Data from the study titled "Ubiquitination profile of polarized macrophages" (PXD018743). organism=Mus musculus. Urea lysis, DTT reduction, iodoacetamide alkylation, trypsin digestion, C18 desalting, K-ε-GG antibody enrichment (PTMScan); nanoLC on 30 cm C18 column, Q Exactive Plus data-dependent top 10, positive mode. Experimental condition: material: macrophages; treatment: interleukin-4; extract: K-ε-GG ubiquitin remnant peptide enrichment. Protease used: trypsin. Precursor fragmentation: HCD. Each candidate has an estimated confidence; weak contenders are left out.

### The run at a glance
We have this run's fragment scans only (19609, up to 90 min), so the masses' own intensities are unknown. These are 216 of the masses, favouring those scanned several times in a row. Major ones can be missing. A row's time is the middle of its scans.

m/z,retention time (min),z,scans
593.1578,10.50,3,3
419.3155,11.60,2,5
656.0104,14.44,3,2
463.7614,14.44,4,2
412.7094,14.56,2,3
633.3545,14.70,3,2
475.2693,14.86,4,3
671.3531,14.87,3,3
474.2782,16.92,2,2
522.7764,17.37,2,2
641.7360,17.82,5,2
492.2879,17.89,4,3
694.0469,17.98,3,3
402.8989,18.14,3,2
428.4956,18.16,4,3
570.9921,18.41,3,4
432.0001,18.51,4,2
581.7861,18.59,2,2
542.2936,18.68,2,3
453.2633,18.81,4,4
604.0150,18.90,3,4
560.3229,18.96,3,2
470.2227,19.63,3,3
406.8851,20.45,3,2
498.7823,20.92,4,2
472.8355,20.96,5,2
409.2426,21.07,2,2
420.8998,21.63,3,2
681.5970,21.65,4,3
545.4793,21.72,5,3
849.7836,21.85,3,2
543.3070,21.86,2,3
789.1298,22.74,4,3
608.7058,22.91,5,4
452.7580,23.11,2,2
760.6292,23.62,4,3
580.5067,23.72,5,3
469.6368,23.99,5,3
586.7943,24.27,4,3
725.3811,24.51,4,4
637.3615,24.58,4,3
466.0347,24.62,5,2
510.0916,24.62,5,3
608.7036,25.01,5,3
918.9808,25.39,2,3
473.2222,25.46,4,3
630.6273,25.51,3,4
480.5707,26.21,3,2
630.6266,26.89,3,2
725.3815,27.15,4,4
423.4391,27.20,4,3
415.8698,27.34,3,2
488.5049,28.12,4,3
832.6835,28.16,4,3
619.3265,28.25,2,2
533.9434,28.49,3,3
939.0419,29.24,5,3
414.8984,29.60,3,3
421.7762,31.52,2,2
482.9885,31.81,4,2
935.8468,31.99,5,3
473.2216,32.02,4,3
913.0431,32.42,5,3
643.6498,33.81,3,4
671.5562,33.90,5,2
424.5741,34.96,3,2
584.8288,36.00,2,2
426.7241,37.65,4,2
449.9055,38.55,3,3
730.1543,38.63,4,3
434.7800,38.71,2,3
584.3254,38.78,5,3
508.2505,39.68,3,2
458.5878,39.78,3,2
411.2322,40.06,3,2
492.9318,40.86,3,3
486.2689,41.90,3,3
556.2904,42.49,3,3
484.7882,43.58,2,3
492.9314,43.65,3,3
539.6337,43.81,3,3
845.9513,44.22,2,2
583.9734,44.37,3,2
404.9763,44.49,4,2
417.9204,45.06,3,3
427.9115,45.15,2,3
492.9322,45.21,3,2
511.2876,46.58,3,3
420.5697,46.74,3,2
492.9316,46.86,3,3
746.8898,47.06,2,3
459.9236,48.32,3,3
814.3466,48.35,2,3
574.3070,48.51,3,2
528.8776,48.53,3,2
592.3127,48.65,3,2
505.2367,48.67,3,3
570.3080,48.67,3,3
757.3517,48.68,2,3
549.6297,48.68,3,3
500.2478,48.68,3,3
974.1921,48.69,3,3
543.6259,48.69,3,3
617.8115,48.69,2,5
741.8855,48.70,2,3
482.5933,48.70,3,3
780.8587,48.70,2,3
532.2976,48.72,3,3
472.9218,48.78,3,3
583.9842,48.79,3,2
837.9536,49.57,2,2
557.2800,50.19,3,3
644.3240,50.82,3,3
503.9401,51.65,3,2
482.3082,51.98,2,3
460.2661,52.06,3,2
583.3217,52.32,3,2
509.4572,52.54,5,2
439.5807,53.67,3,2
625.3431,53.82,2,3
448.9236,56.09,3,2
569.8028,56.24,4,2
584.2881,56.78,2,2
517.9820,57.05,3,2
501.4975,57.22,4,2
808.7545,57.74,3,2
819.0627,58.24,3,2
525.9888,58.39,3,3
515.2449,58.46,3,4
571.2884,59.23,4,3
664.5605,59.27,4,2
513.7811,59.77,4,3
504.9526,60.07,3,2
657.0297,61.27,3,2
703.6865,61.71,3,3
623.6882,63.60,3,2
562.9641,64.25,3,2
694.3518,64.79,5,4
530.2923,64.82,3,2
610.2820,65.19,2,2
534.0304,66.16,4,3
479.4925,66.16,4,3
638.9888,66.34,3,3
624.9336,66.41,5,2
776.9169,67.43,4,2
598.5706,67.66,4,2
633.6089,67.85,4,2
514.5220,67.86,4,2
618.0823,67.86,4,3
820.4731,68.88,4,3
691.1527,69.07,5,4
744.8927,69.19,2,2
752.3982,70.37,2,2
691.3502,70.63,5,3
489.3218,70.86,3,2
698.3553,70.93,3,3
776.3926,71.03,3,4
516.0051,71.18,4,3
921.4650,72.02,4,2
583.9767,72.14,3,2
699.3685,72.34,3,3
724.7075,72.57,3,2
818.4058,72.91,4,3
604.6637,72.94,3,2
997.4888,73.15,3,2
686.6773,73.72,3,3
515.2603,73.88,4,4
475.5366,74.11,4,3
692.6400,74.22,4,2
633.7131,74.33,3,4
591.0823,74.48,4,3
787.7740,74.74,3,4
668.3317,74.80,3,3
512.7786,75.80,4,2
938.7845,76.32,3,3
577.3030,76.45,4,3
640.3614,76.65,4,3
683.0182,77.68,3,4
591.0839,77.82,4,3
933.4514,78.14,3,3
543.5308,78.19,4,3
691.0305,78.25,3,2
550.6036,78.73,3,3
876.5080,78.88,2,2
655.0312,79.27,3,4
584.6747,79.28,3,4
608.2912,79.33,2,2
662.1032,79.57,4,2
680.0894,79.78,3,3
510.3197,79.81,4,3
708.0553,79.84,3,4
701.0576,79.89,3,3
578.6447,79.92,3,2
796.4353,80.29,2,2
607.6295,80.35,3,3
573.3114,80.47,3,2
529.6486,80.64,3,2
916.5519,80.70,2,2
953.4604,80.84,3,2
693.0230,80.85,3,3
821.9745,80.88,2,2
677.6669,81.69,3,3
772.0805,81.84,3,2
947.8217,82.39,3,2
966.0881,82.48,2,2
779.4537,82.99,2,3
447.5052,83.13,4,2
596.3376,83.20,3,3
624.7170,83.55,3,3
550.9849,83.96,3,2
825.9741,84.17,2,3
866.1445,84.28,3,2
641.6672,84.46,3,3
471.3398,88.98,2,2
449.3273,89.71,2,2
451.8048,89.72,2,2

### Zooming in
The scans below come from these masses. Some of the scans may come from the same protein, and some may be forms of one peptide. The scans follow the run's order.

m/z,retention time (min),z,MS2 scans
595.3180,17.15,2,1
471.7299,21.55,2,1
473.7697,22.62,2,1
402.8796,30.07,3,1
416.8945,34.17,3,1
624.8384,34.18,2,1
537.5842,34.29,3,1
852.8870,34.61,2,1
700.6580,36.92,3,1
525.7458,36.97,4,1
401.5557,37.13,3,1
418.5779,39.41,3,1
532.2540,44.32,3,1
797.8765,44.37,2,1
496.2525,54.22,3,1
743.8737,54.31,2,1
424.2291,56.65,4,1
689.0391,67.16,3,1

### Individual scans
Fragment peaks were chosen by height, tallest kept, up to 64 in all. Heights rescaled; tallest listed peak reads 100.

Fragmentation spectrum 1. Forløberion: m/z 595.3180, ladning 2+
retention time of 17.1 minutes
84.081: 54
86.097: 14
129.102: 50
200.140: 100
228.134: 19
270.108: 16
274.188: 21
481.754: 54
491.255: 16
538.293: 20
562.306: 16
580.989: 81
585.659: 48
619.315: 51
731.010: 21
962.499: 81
Match: NITK(+114.04)QTQSR - moderate, 80%
From: Insulin-like growth factor 2 mRNA-binding protein 2 (Igf2bp2, Q5SF07), if the peptide is right
What each peak is: 86.10 [immonium L/I] | 200.14 [a2] | 228.13 [b2] | 481.75 [y7(2+)] | 491.26 [y4] | 538.29 [y8(2+)] | 619.32 [y5] | 962.50 [y7]

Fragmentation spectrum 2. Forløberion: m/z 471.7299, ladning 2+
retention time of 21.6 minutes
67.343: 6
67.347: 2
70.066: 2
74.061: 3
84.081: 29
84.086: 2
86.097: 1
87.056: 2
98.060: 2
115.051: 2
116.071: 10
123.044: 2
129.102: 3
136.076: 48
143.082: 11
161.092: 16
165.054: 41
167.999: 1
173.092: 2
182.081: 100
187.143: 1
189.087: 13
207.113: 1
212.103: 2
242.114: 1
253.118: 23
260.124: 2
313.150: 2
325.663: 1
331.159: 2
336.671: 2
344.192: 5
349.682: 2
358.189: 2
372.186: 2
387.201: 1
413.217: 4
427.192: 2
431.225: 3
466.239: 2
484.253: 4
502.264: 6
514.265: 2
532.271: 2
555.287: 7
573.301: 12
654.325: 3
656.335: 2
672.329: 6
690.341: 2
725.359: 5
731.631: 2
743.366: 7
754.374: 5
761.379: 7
Match: STK(+114.04)TGTAY - very strong, 99%
From: Probable ATP-dependent RNA helicase DDX5 (Ddx5, Q61656)
What each peak is: 74.06 [immonium T] | 136.08 [immonium Y] | 161.09 [a2] | 173.09 [int TA] | 182.08 [y1] | 189.09 [b2] | 242.11 [int TGT-H2O] | 253.12 [y2] | 260.12 [int TGT] | 331.16 [int TGTA] | 336.67 [b6-H2O(2+)] | 344.19 [int TK(+114.04)] | 372.19 [b7-H2O(2+)] | 413.22 [b3-H2O] | 431.23 [b3] | 502.26 [int TK(+114.04)TG] | 514.27 [b4-H2O] | 532.27 [b4] | 672.33 [b6-H2O] | 690.34 [b6] | 743.37 [b7-H2O] | 754.37 [y6] | 761.38 [b7]

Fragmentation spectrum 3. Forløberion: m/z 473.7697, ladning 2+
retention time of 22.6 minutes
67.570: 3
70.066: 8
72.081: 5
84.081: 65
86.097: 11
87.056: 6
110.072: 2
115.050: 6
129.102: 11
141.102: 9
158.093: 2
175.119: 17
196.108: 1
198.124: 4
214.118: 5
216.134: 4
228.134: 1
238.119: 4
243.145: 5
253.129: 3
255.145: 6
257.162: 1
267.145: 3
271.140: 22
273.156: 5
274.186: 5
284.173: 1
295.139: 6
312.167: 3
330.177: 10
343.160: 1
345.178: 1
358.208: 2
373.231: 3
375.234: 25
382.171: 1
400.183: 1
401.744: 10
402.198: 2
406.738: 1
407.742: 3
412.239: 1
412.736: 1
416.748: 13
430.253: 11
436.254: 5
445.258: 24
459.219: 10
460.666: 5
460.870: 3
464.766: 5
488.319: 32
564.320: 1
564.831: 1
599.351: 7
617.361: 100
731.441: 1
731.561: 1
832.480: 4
Match: SK(+114.04)EITVR - very strong, 99%
From: Probable ATP-dependent RNA helicase DDX5 (Ddx5, Q61656)
What each peak is: 72.08 [immonium V] | 86.10 [immonium L/I] | 158.09 [y1-NH3] | 175.12 [y1] | 257.16 [y2-NH3] | 274.19 [y2] | 312.17 [b2-H2O] | 330.18 [b2] | 358.21 [y3-NH3] | 375.23 [y3] | 430.25 [y6(2+)] | 459.22 [b3] | 464.77 [precursor-H2O(2+)] | 488.32 [y4] | 599.35 [y5-H2O] | 617.36 [y5]

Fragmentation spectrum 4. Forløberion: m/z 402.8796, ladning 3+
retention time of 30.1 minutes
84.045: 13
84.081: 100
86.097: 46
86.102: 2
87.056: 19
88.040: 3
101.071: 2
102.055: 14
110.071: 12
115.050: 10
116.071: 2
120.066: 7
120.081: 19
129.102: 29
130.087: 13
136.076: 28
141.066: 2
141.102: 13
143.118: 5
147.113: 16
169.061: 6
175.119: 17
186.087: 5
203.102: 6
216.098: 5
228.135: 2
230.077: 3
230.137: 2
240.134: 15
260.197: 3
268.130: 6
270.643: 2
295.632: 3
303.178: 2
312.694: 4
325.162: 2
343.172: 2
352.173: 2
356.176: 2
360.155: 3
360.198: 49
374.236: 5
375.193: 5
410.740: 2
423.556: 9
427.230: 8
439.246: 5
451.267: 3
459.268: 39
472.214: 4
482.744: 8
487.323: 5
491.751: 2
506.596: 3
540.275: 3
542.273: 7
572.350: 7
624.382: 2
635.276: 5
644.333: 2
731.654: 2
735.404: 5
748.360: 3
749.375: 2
Match: NDK(+114.04)YLVGQR - very strong, 99%
From: E3 ubiquitin-protein ligase MARCHF6 (Marchf6, Q6ZQ89)
What each peak is: 84.05 [immonium Q-NH3] | 86.10 [immonium L/I] | 87.06 [a1] | 88.04 [immonium D] | 101.07 [immonium Q] | 136.08 [immonium Y] | 175.12 [y1] | 230.08 [b2] | 230.14 [y4(2+)] | 303.18 [y2] | 343.17 [y3-NH3] | 360.20 [y3] | 459.27 [y4] | 472.21 [b3] | 572.35 [y5] | 635.28 [b4] | 748.36 [b5]

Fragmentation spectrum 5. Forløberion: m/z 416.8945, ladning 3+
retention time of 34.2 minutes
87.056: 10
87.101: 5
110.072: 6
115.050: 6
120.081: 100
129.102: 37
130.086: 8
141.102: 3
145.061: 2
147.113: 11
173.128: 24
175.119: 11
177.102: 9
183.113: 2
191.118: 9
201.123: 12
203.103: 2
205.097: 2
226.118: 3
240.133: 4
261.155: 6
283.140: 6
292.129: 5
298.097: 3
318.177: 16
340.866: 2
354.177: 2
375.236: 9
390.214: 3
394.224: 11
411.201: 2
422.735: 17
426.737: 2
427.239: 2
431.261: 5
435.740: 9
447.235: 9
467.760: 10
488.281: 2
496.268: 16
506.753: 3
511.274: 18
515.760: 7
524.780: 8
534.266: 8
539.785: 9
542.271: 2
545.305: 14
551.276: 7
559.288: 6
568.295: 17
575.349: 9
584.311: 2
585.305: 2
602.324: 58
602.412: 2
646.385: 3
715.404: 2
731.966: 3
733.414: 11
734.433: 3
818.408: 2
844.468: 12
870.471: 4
Match: ISGFK(+114.04)GGGLGNK - very strong, 99%
From: BTB/POZ domain-containing adapter for CUL3-mediated RhoA degradation protein 2 (Tnfaip1, O70479)
What each peak is: 87.06 [immonium N] | 115.05 [int GG] | 120.08 [immonium F] | 129.10 [y1-H2O] | 130.09 [y1-NH3] | 145.06 [int SG] | 147.11 [y1] | 173.13 [a2] | 177.10 [int GF-CO] | 183.11 [b2-H2O] | 201.12 [b2] | 205.10 [int GF] | 240.13 [b3-H2O] | 261.16 [y2] | 292.13 [int SGF] | 318.18 [y3] | 390.21 [int FK(+114.04)] | 422.74 [y8(2+)] | 431.26 [y4] | 447.24 [int GFK(+114.04)] | 488.28 [y5] | 496.27 [y9(2+)] | 524.78 [y10(2+)] | 534.27 [int SGFK(+114.04)] | 545.31 [y6] | 559.29 [y11-H2O(2+)] | 568.30 [y11(2+)] | 585.31 [y7-NH3] | 602.32 [y7] | 818.41 [b8] | 844.47 [y8]
Likely co-fragmented peptide: FAC(+57.02)HSASLTVR, charge 3, m/z 416.88; its peaks: 175.12 [y1] | 375.24 [y3] | 575.35 [y5] | 646.39 [y6] | 733.41 [y7]

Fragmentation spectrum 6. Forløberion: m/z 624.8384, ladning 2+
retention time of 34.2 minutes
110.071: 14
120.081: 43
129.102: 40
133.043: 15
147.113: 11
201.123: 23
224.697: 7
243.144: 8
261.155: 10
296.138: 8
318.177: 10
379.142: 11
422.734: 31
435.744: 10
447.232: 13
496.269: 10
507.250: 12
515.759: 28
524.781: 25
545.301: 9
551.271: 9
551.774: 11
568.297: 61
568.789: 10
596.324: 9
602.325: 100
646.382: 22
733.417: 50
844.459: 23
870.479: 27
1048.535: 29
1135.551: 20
The same neutral mass as scan 5, in a different charge state and at about the same time. The peaks in common include scan 5's y3, y6, y7, y8, y8(2+), y9(2+), y10(2+) and y11(2+).
Match: ISGFK(+114.04)GGGLGNK - very strong, 99%
From: BTB/POZ domain-containing adapter for CUL3-mediated RhoA degradation protein 2 (Tnfaip1, O70479)
What each peak is: 120.08 [immonium F] | 129.10 [y1-H2O] | 147.11 [y1] | 201.12 [b2] | 243.14 [y2-H2O] | 261.16 [y2] | 318.18 [y3] | 422.73 [y8(2+)] | 447.23 [int GFK(+114.04)] | 496.27 [y9(2+)] | 524.78 [y10(2+)] | 545.30 [y6] | 568.30 [y11(2+)] | 602.33 [y7] | 844.46 [y8]
Likely co-fragmented peptide: FAC(+57.02)HSASLTVR, charge 2, m/z 624.81; its peaks: 379.14 [b3] | 646.38 [y6] | 733.42 [y7] | 870.48 [y8]

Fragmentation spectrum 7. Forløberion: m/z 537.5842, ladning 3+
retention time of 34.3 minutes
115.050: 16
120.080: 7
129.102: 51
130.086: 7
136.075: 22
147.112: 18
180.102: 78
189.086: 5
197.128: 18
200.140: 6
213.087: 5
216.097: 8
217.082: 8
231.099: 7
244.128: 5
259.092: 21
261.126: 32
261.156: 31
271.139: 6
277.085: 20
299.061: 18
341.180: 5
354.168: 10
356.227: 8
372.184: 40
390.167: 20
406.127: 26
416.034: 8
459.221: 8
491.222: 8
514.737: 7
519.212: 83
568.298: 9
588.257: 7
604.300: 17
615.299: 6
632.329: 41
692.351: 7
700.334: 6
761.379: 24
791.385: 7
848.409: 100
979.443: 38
Match: LM(+15.99)EEIMSEK(+114.04)ENK - very strong, 99%
From: Probable ATP-dependent RNA helicase DDX5 (Ddx5, Q61656)
What each peak is: 129.10 [y1-H2O] | 130.09 [y1-NH3] | 147.11 [y1] | 189.09 [int SE-CO] | 197.13 [b2-CH4SO] | 217.08 [int SE] | 231.10 [int EE-CO] | 244.13 [y2-NH3] | 259.09 [int EE] | 261.13 [b2] | 261.16 [y2] | 277.09 [int M(+15.99)E] | 372.18 [y3-H2O] | 390.17 [b3] | 406.13 [int M(+15.99)EE] | 459.22 [int SEK(+114.04)] | 519.21 [b4] | 568.30 [b5-CH4SO] | 588.26 [int SEK(+114.04)E] | 615.30 [y4-NH3] | 632.33 [y4] | 761.38 [y5] | 848.41 [y6] | 979.44 [y7]

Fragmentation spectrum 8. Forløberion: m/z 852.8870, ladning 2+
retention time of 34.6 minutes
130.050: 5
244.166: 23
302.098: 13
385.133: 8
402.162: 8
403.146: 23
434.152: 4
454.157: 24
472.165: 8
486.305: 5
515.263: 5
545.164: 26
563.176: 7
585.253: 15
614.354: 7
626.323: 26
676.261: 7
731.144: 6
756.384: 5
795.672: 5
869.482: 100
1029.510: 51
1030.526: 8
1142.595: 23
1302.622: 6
Match: (+42.01)-SGDTC(+57.02)LC(+57.02)PASGAK(+114.04)PK - very strong, 99%
From: BTB/POZ domain-containing adapter for CUL3-mediated RhoA degradation protein 2 (Tnfaip1, O70479)
What each peak is: 130.05 [b1] | 244.17 [y2] | 302.10 [b3] | 385.13 [b4-H2O] | 403.15 [b4] | 434.15 [int C(+57.02)LC(+57.02)] | 486.31 [y3] | 515.26 [y9(2+)] | 545.16 [b5-H2O] | 563.18 [b5] | 614.35 [y5] | 626.32 [int PASGAK(+114.04)] | 676.26 [b6] | 869.48 [y8] | 1029.51 [y9] | 1142.60 [y10] | 1302.62 [y11]

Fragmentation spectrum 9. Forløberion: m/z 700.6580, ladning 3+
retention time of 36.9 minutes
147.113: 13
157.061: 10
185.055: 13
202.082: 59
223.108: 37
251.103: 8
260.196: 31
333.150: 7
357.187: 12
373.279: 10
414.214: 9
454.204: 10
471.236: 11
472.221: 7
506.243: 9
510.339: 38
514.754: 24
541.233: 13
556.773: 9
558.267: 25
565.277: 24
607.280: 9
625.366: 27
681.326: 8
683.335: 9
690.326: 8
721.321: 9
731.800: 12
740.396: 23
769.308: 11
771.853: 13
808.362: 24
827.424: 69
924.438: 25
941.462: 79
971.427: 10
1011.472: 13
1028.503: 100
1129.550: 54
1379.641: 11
Match: SNNK(+114.04)YSYTSNSDDHLLK - very strong, 99%
From: BTB/POZ domain-containing adapter for CUL3-mediated RhoA degradation protein 2 (Tnfaip1, O70479)
What each peak is: 147.11 [y1] | 185.06 [b2-NH3] | 202.08 [b2] | 223.11 [int YS-CO] | 251.10 [int YS] | 260.20 [y2] | 357.19 [int NK(+114.04)] | 373.28 [y3] | 414.21 [y7(2+)] | 471.24 [y8(2+)] | 506.24 [y9-NH3(2+)] | 510.34 [y4] | 514.75 [y9(2+)] | 541.23 [b4-NH3] | 556.77 [y10-NH3(2+)] | 558.27 [b4] | 565.28 [y10(2+)] | 607.28 [int NK(+114.04)YS] | 625.37 [y5] | 681.33 [y12-H2O(2+)] | 690.33 [y12(2+)] | 721.32 [b5] | 740.40 [y6] | 771.85 [y13(2+)] | 808.36 [b6] | 827.42 [y7] | 924.44 [y8-NH3] | 941.46 [y8] | 971.43 [b7] | 1011.47 [y9-NH3] | 1028.50 [y9] | 1129.55 [y10] | 1379.64 [y12]

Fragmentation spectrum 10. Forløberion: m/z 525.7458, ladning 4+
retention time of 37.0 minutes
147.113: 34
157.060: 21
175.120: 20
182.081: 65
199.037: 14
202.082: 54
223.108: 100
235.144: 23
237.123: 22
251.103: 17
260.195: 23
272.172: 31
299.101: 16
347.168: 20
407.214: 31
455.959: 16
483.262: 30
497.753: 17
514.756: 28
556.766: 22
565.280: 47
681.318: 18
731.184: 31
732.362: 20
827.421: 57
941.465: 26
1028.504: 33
Same neutral mass as scan 9, at another charge and at about the same time. Recurring here: that scan's b2, y1, y2, y7, y8, y9, y9(2+) and y10(2+).
Match: SNNK(+114.04)YSYTSNSDDHLLK - strong, 90%
From: BTB/POZ domain-containing adapter for CUL3-mediated RhoA degradation protein 2 (Tnfaip1, O70479)
What each peak is: 147.11 [y1] | 202.08 [b2] | 223.11 [int YS-CO] | 251.10 [int YS] | 260.20 [y2] | 299.10 [b3-NH3] | 514.76 [y9(2+)] | 556.77 [y10-NH3(2+)] | 565.28 [y10(2+)] | 681.32 [y12-H2O(2+)] | 827.42 [y7] | 941.47 [y8] | 1028.50 [y9]

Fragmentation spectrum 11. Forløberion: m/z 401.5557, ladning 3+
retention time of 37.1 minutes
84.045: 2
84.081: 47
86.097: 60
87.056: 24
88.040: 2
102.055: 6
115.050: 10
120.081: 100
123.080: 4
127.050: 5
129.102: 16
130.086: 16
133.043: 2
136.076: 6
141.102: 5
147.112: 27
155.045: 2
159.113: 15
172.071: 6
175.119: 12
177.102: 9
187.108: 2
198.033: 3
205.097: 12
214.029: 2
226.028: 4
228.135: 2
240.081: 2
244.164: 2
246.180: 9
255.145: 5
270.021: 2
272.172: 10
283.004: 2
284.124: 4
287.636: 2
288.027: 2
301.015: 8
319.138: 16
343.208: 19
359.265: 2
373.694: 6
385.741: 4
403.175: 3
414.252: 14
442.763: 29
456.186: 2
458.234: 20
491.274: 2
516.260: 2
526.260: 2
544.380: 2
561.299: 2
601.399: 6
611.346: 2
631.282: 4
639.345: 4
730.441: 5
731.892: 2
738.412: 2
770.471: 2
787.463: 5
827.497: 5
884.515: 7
Match: FGNPGEK(+114.04)LVK - very strong, 99%
From: Probable ATP-dependent RNA helicase DDX5 (Ddx5, Q61656)
What each peak is: 84.05 [immonium E-H2O] | 84.08 [immonium K-NH3] | 86.10 [immonium L/I] | 87.06 [immonium N] | 102.06 [immonium E] | 120.08 [immonium F] | 129.10 [y1-H2O] | 130.09 [y1-NH3] | 147.11 [y1] | 172.07 [int GN] | 177.10 [a2] | 205.10 [b2] | 246.18 [y2] | 284.12 [int PGE] | 319.14 [b3] | 359.27 [y3] | 442.76 [y7(2+)] | 456.19 [b5-NH3] | 491.27 [y8-NH3(2+)] | 526.26 [int PGEK(+114.04)] | 601.40 [y4] | 639.35 [int PGEK(+114.04)L] | 730.44 [y5] | 738.41 [int PGEK(+114.04)LV] | 787.46 [y6] | 884.52 [y7]

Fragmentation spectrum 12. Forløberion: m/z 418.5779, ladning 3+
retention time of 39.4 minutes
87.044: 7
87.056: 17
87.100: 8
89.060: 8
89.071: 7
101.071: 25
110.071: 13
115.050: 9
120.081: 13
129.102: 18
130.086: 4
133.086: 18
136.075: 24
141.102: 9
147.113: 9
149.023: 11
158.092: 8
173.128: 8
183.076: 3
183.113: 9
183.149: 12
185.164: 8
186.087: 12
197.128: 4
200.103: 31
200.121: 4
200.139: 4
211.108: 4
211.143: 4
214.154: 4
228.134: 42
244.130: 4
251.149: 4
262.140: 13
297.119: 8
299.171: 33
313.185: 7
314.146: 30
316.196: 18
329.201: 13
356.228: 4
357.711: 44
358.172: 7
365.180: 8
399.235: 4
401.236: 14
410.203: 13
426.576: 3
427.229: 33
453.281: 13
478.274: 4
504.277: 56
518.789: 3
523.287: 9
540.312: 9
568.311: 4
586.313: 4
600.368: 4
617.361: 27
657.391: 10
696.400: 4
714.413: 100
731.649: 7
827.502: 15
Match: INAQLPLK(+114.04)DK - very strong, 99%
From: Dephospho-CoA kinase domain-containing protein (Dcakd, Q8BHC4)
What each peak is: 87.06 [immonium N] | 101.07 [immonium Q] | 129.10 [y1-H2O] | 130.09 [y1-NH3] | 147.11 [y1] | 158.09 [int NA-CO] | 183.15 [int LP-CO] | 186.09 [int NA] | 200.10 [int AQ] | 200.14 [a2] | 211.11 [b2-NH3] | 211.14 [int LP] | 228.13 [b2] | 244.13 [y2-H2O] | 262.14 [y2] | 299.17 [b3] | 313.19 [int AQL] | 314.15 [int NAQ] | 356.23 [int LK(+114.04)] | 357.71 [y5(2+)] | 358.17 [int K(+114.04)D] | 399.24 [a4] | 410.20 [b4-NH3] | 427.23 [b4] | 453.28 [int PLK(+114.04)] | 504.28 [y3] | 523.29 [b5-NH3] | 540.31 [b5] | 568.31 [int PLK(+114.04)D] | 617.36 [y4] | 696.40 [y5-H2O] | 714.41 [y5] | 827.50 [y6]

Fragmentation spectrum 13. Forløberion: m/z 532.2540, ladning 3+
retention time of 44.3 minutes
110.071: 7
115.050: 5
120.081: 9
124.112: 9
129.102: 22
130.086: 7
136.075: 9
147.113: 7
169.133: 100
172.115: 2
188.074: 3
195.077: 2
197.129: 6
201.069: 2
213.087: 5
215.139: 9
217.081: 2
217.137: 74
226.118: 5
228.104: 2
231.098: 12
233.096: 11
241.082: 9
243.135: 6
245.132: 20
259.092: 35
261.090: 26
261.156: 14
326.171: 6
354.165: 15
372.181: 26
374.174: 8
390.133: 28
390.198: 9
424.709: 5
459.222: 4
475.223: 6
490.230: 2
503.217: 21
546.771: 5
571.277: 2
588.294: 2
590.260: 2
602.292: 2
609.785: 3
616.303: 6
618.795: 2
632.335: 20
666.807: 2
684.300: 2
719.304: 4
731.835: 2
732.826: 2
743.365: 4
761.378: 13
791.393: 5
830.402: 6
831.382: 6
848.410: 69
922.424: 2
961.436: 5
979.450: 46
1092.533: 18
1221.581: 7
Against scan 7, this peptide measures about 15.99 Da lighter. Shared peaks include that scan's y1, y2, y4, y5, y6 and y7. Shifted by that mass: that scan's b2 to 245.13, b3 to 374.17, b4 to 503.22.
Match: LMEEIMSEK(+114.04)ENK - very strong, 99%
From: Probable ATP-dependent RNA helicase DDX5 (Ddx5, Q61656)
What each peak is: 129.10 [y1-H2O] | 130.09 [y1-NH3] | 147.11 [y1] | 215.14 [int EI-CO] | 217.08 [int SE] | 217.14 [a2] | 231.10 [int EE-CO] | 233.10 [int ME-CO] | 241.08 [int EE-H2O] | 243.14 [int EI] | 245.13 [b2] | 259.09 [int EE] | 261.09 [int ME] | 261.16 [y2] | 374.17 [b3] | 390.13 [int MEE] | 390.20 [y3] | 424.71 [y6(2+)] | 459.22 [int SEK(+114.04)] | 475.22 [a4] | 490.23 [y7(2+)] | 503.22 [b4] | 546.77 [y8(2+)] | 590.26 [int MSEK(+114.04)] | 602.29 [y9-H2O(2+)] | 616.30 [b5] | 632.34 [y4] | 666.81 [y10-H2O(2+)] | 732.83 [y11-NH3(2+)] | 743.37 [y5-H2O] | 761.38 [y5] | 830.40 [y6-H2O] | 831.38 [y6-NH3] | 848.41 [y6] | 961.44 [y7-H2O] | 979.45 [y7] | 1092.53 [y8] | 1221.58 [y9]

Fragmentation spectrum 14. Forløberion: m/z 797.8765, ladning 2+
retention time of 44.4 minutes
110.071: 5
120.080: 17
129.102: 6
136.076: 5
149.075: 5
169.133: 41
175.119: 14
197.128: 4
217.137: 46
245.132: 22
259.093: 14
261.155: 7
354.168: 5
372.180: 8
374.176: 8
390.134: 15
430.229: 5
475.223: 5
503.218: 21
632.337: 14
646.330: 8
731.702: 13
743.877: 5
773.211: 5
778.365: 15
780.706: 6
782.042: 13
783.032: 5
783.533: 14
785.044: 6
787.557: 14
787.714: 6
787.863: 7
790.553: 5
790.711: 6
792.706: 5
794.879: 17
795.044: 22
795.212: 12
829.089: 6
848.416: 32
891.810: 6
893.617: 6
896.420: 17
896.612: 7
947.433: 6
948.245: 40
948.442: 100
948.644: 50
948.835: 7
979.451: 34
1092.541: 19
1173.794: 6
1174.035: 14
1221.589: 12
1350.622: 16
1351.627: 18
The same neutral mass as scan 13, in a different charge state and at about the same time. The peaks in common include scan 13's b3, b4, y2, y4, y6, y7, y8 and y9.
Match: LMEEIMSEK(+114.04)ENK - strong, 95%
From: Probable ATP-dependent RNA helicase DDX5 (Ddx5, Q61656)
What each peak is: 129.10 [y1-H2O] | 217.14 [a2] | 245.13 [b2] | 261.16 [y2] | 354.17 [int EEI-H2O] | 372.18 [int EEI] | 374.18 [b3] | 390.13 [int MEE] | 475.22 [a4] | 503.22 [b4] | 632.34 [y4] | 848.42 [y6] | 979.45 [y7] | 1092.54 [y8] | 1221.59 [y9] | 1350.62 [y10] | 1351.63 [y10 13C]

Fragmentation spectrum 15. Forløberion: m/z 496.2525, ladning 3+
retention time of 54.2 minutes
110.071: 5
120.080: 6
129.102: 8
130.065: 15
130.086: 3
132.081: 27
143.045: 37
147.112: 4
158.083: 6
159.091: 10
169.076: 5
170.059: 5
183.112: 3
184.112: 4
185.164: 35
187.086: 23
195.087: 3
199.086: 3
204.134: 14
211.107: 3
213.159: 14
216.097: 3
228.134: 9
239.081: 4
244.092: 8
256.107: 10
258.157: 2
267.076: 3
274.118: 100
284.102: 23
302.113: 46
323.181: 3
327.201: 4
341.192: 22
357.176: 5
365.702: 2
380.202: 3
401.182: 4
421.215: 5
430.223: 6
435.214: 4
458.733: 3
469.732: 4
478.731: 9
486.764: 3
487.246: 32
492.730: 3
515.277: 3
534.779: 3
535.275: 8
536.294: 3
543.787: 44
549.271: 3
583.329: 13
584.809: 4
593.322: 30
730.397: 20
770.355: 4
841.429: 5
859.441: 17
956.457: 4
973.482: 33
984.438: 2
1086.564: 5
Match: DWVLNEFK(+114.04)HGK - very strong, 99%
From: Probable ATP-dependent RNA helicase DDX5 (Ddx5, Q61656)
What each peak is: 110.07 [immonium H] | 120.08 [immonium F] | 129.10 [y1-H2O] | 130.09 [y1-NH3] | 147.11 [y1] | 159.09 [immonium W] | 185.16 [int VL-CO] | 195.09 [int HG] | 204.13 [y2] | 213.16 [int VL] | 216.10 [int NE-CO] | 228.13 [int LN] | 244.09 [int NE] | 274.12 [a2] | 284.10 [b2-H2O] | 302.11 [b2] | 323.18 [y3-H2O] | 327.20 [int VLN] | 341.19 [y3] | 357.18 [int LNE] | 365.70 [y5(2+)] | 380.20 [int K(+114.04)H] | 401.18 [b3] | 421.22 [y6-H2O(2+)] | 430.22 [y6(2+)] | 478.73 [y7-NH3(2+)] | 487.25 [y7(2+)] | 534.78 [y8-H2O(2+)] | 535.28 [y8-NH3(2+)] | 543.79 [y8(2+)] | 583.33 [y4] | 584.81 [y9-NH3(2+)] | 593.32 [y9(2+)] | 730.40 [y5] | 841.43 [y6-H2O] | 859.44 [y6] | 956.46 [y7-NH3] | 973.48 [y7] | 1086.56 [y8]

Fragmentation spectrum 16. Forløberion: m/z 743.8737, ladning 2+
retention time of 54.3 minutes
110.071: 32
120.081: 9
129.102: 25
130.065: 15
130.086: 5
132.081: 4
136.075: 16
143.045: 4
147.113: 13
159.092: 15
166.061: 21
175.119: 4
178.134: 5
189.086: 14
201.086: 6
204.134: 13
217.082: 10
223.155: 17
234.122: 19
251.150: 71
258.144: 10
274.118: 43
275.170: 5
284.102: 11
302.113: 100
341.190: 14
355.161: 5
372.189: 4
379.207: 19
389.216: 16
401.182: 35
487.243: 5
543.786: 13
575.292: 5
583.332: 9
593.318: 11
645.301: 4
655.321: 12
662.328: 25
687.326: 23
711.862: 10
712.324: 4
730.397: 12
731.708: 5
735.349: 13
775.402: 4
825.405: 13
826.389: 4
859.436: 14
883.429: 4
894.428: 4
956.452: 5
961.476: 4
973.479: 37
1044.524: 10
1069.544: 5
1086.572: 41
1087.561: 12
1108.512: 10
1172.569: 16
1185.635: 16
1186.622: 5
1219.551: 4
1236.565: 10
Same neutral mass as scan 15, in a different charge state and at about the same time. Recurring here: scan 15's y4, y5, y6, y7, y7(2+), y8, y8(2+) and y9(2+).
Match: DWVLNEFK(+114.04)HGK - very strong, 99%
From: Probable ATP-dependent RNA helicase DDX5 (Ddx5, Q61656)
What each peak is: 110.07 [immonium H] | 120.08 [immonium F] | 129.10 [y1-H2O] | 130.09 [y1-NH3] | 147.11 [y1] | 159.09 [immonium W] | 204.13 [y2] | 274.12 [a2] | 284.10 [b2-H2O] | 302.11 [b2] | 341.19 [y3] | 401.18 [b3] | 487.24 [y7(2+)] | 543.79 [y8(2+)] | 583.33 [y4] | 593.32 [y9(2+)] | 730.40 [y5] | 735.35 [precursor-NH3(2+)] | 859.44 [y6] | 956.45 [y7-NH3] | 973.48 [y7] | 1069.54 [y8-NH3] | 1086.57 [y8] | 1185.64 [y9]

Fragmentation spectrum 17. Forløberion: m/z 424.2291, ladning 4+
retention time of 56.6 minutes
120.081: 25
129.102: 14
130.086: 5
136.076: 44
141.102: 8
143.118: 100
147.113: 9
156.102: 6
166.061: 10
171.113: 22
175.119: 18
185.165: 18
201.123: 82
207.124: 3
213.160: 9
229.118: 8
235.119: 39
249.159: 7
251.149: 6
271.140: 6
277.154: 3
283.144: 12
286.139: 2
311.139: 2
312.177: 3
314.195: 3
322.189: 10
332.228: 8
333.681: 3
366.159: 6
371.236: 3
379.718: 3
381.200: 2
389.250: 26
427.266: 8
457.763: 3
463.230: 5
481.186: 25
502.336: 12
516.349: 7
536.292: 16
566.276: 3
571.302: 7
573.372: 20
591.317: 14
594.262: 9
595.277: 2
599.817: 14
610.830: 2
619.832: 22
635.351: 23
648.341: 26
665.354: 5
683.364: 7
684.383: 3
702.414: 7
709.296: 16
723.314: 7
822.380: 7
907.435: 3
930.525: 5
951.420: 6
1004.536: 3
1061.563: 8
Match: AVDIPHMDIEALK(+114.04)K - very strong, 99%
From: Large ribosomal subunit protein uL1 (Rpl10a, P53026)
What each peak is: 129.10 [y1-H2O] | 130.09 [y1-NH3] | 143.12 [a2] | 147.11 [y1] | 171.11 [b2] | 286.14 [b3] | 366.16 [int PHM] | 389.25 [y2] | 427.27 [int ALK(+114.04)] | 463.23 [int DIPH] | 481.19 [int PHMD] | 502.34 [y3] | 573.37 [y4] | 599.82 [y9(2+)] | 648.34 [y10(2+)] | 702.41 [y5] | 723.31 [int PHMDIE] | 930.53 [y7] | 1061.56 [y8]

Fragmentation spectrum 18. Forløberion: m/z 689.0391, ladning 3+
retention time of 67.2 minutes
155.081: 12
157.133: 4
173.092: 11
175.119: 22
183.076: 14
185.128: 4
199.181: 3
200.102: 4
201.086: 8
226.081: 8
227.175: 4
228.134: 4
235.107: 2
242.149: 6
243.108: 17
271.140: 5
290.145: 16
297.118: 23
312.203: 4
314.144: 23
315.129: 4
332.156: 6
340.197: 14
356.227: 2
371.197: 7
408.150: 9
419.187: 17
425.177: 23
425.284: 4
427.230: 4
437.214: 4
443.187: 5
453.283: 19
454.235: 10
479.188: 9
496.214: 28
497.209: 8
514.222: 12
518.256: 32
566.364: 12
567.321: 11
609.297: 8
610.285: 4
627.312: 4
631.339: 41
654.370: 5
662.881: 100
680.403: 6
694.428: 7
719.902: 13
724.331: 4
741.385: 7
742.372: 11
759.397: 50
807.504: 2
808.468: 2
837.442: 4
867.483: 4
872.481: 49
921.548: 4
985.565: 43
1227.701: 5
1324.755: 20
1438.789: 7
Match: EANQAINPK(+114.04)LLQLVEDR - very strong, 99%
From: Probable ATP-dependent RNA helicase DDX5 (Ddx5, Q61656)
What each peak is: 157.13 [int AI-CO] | 173.09 [a2] | 175.12 [y1] | 183.08 [b2-H2O] | 185.13 [int AI] | 199.18 [int LL-CO] | 200.10 [int QA] | 201.09 [b2] | 227.18 [int LL] | 228.13 [int IN] | 242.15 [int LQ] | 243.11 [int NQ] | 290.15 [y2] | 297.12 [b3-H2O] | 312.20 [int PK(+114.04)-CO] | 314.14 [int ANQ] | 315.13 [b3] | 340.20 [int PK(+114.04)] | 356.23 [int K(+114.04)L] | 371.20 [y6-H2O(2+)] | 419.19 [y3] | 425.18 [b4-H2O] | 427.23 [int NQAI] | 443.19 [b4] | 453.28 [int PK(+114.04)L] | 496.21 [b5-H2O] | 514.22 [b5] | 518.26 [y4] | 566.36 [int PK(+114.04)LL] | 567.32 [int INPK(+114.04)] | 609.30 [b6-H2O] | 610.29 [b6-NH3] | 627.31 [b6] | 631.34 [y5] | 654.37 [y10-NH3(2+)] | 662.88 [y10(2+)] | 719.90 [y11(2+)] | 741.39 [y6-H2O] | 742.37 [y6-NH3] | 759.40 [y6] | 807.50 [int PK(+114.04)LLQL] | 867.48 [y14-NH3(2+)] | 872.48 [y7] | 985.57 [y8] | 1227.70 [y9] | 1324.76 [y10] | 1438.79 [y11]

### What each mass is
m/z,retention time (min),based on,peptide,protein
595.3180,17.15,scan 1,NITK(+114.04)QTQSR (uncertain),"Igf2bp2, if the peptide is right"
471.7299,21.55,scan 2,STK(+114.04)TGTAY,Ddx5
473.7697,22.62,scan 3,SK(+114.04)EITVR,Ddx5
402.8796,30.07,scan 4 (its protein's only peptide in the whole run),NDK(+114.04)YLVGQR,Marchf6 (rests on one peptide)
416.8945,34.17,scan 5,ISGFK(+114.04)GGGLGNK,Tnfaip1
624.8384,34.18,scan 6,ISGFK(+114.04)GGGLGNK,Tnfaip1
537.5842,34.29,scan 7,LM(+15.99)EEIMSEK(+114.04)ENK,Ddx5
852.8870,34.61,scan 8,(+42.01)-SGDTC(+57.02)LC(+57.02)PASGAK(+114.04)PK,Tnfaip1
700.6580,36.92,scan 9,SNNK(+114.04)YSYTSNSDDHLLK,Tnfaip1
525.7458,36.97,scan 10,SNNK(+114.04)YSYTSNSDDHLLK,Tnfaip1
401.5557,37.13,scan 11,FGNPGEK(+114.04)LVK,Ddx5
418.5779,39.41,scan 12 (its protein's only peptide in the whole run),INAQLPLK(+114.04)DK,Dcakd (rests on one peptide)
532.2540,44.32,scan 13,LMEEIMSEK(+114.04)ENK,Ddx5
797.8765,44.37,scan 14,LMEEIMSEK(+114.04)ENK,Ddx5
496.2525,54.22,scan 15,DWVLNEFK(+114.04)HGK,Ddx5
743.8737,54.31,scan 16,DWVLNEFK(+114.04)HGK,Ddx5
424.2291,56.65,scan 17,AVDIPHMDIEALK(+114.04)K,Rpl10a
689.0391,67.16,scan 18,EANQAINPK(+114.04)LLQLVEDR,Ddx5

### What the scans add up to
- Scans 2, 3, 7, 11, 13, 14, 15, 16 and 18: 6 peptides of Probable ATP-dependent RNA helicase DDX5 (Ddx5, Q61656). These scans cover residues 34-43, 79-85, 332-343, 381-391, 435-442 and 462-478 of its 614 residues.
- Scans 5, 6, 8, 9 and 10: 3 peptides of BTB/POZ domain-containing adapter for CUL3-mediated RhoA degradation protein 2 (Tnfaip1, O70479). These scans cover residues 2-28 and 165-181 of its 316 residues.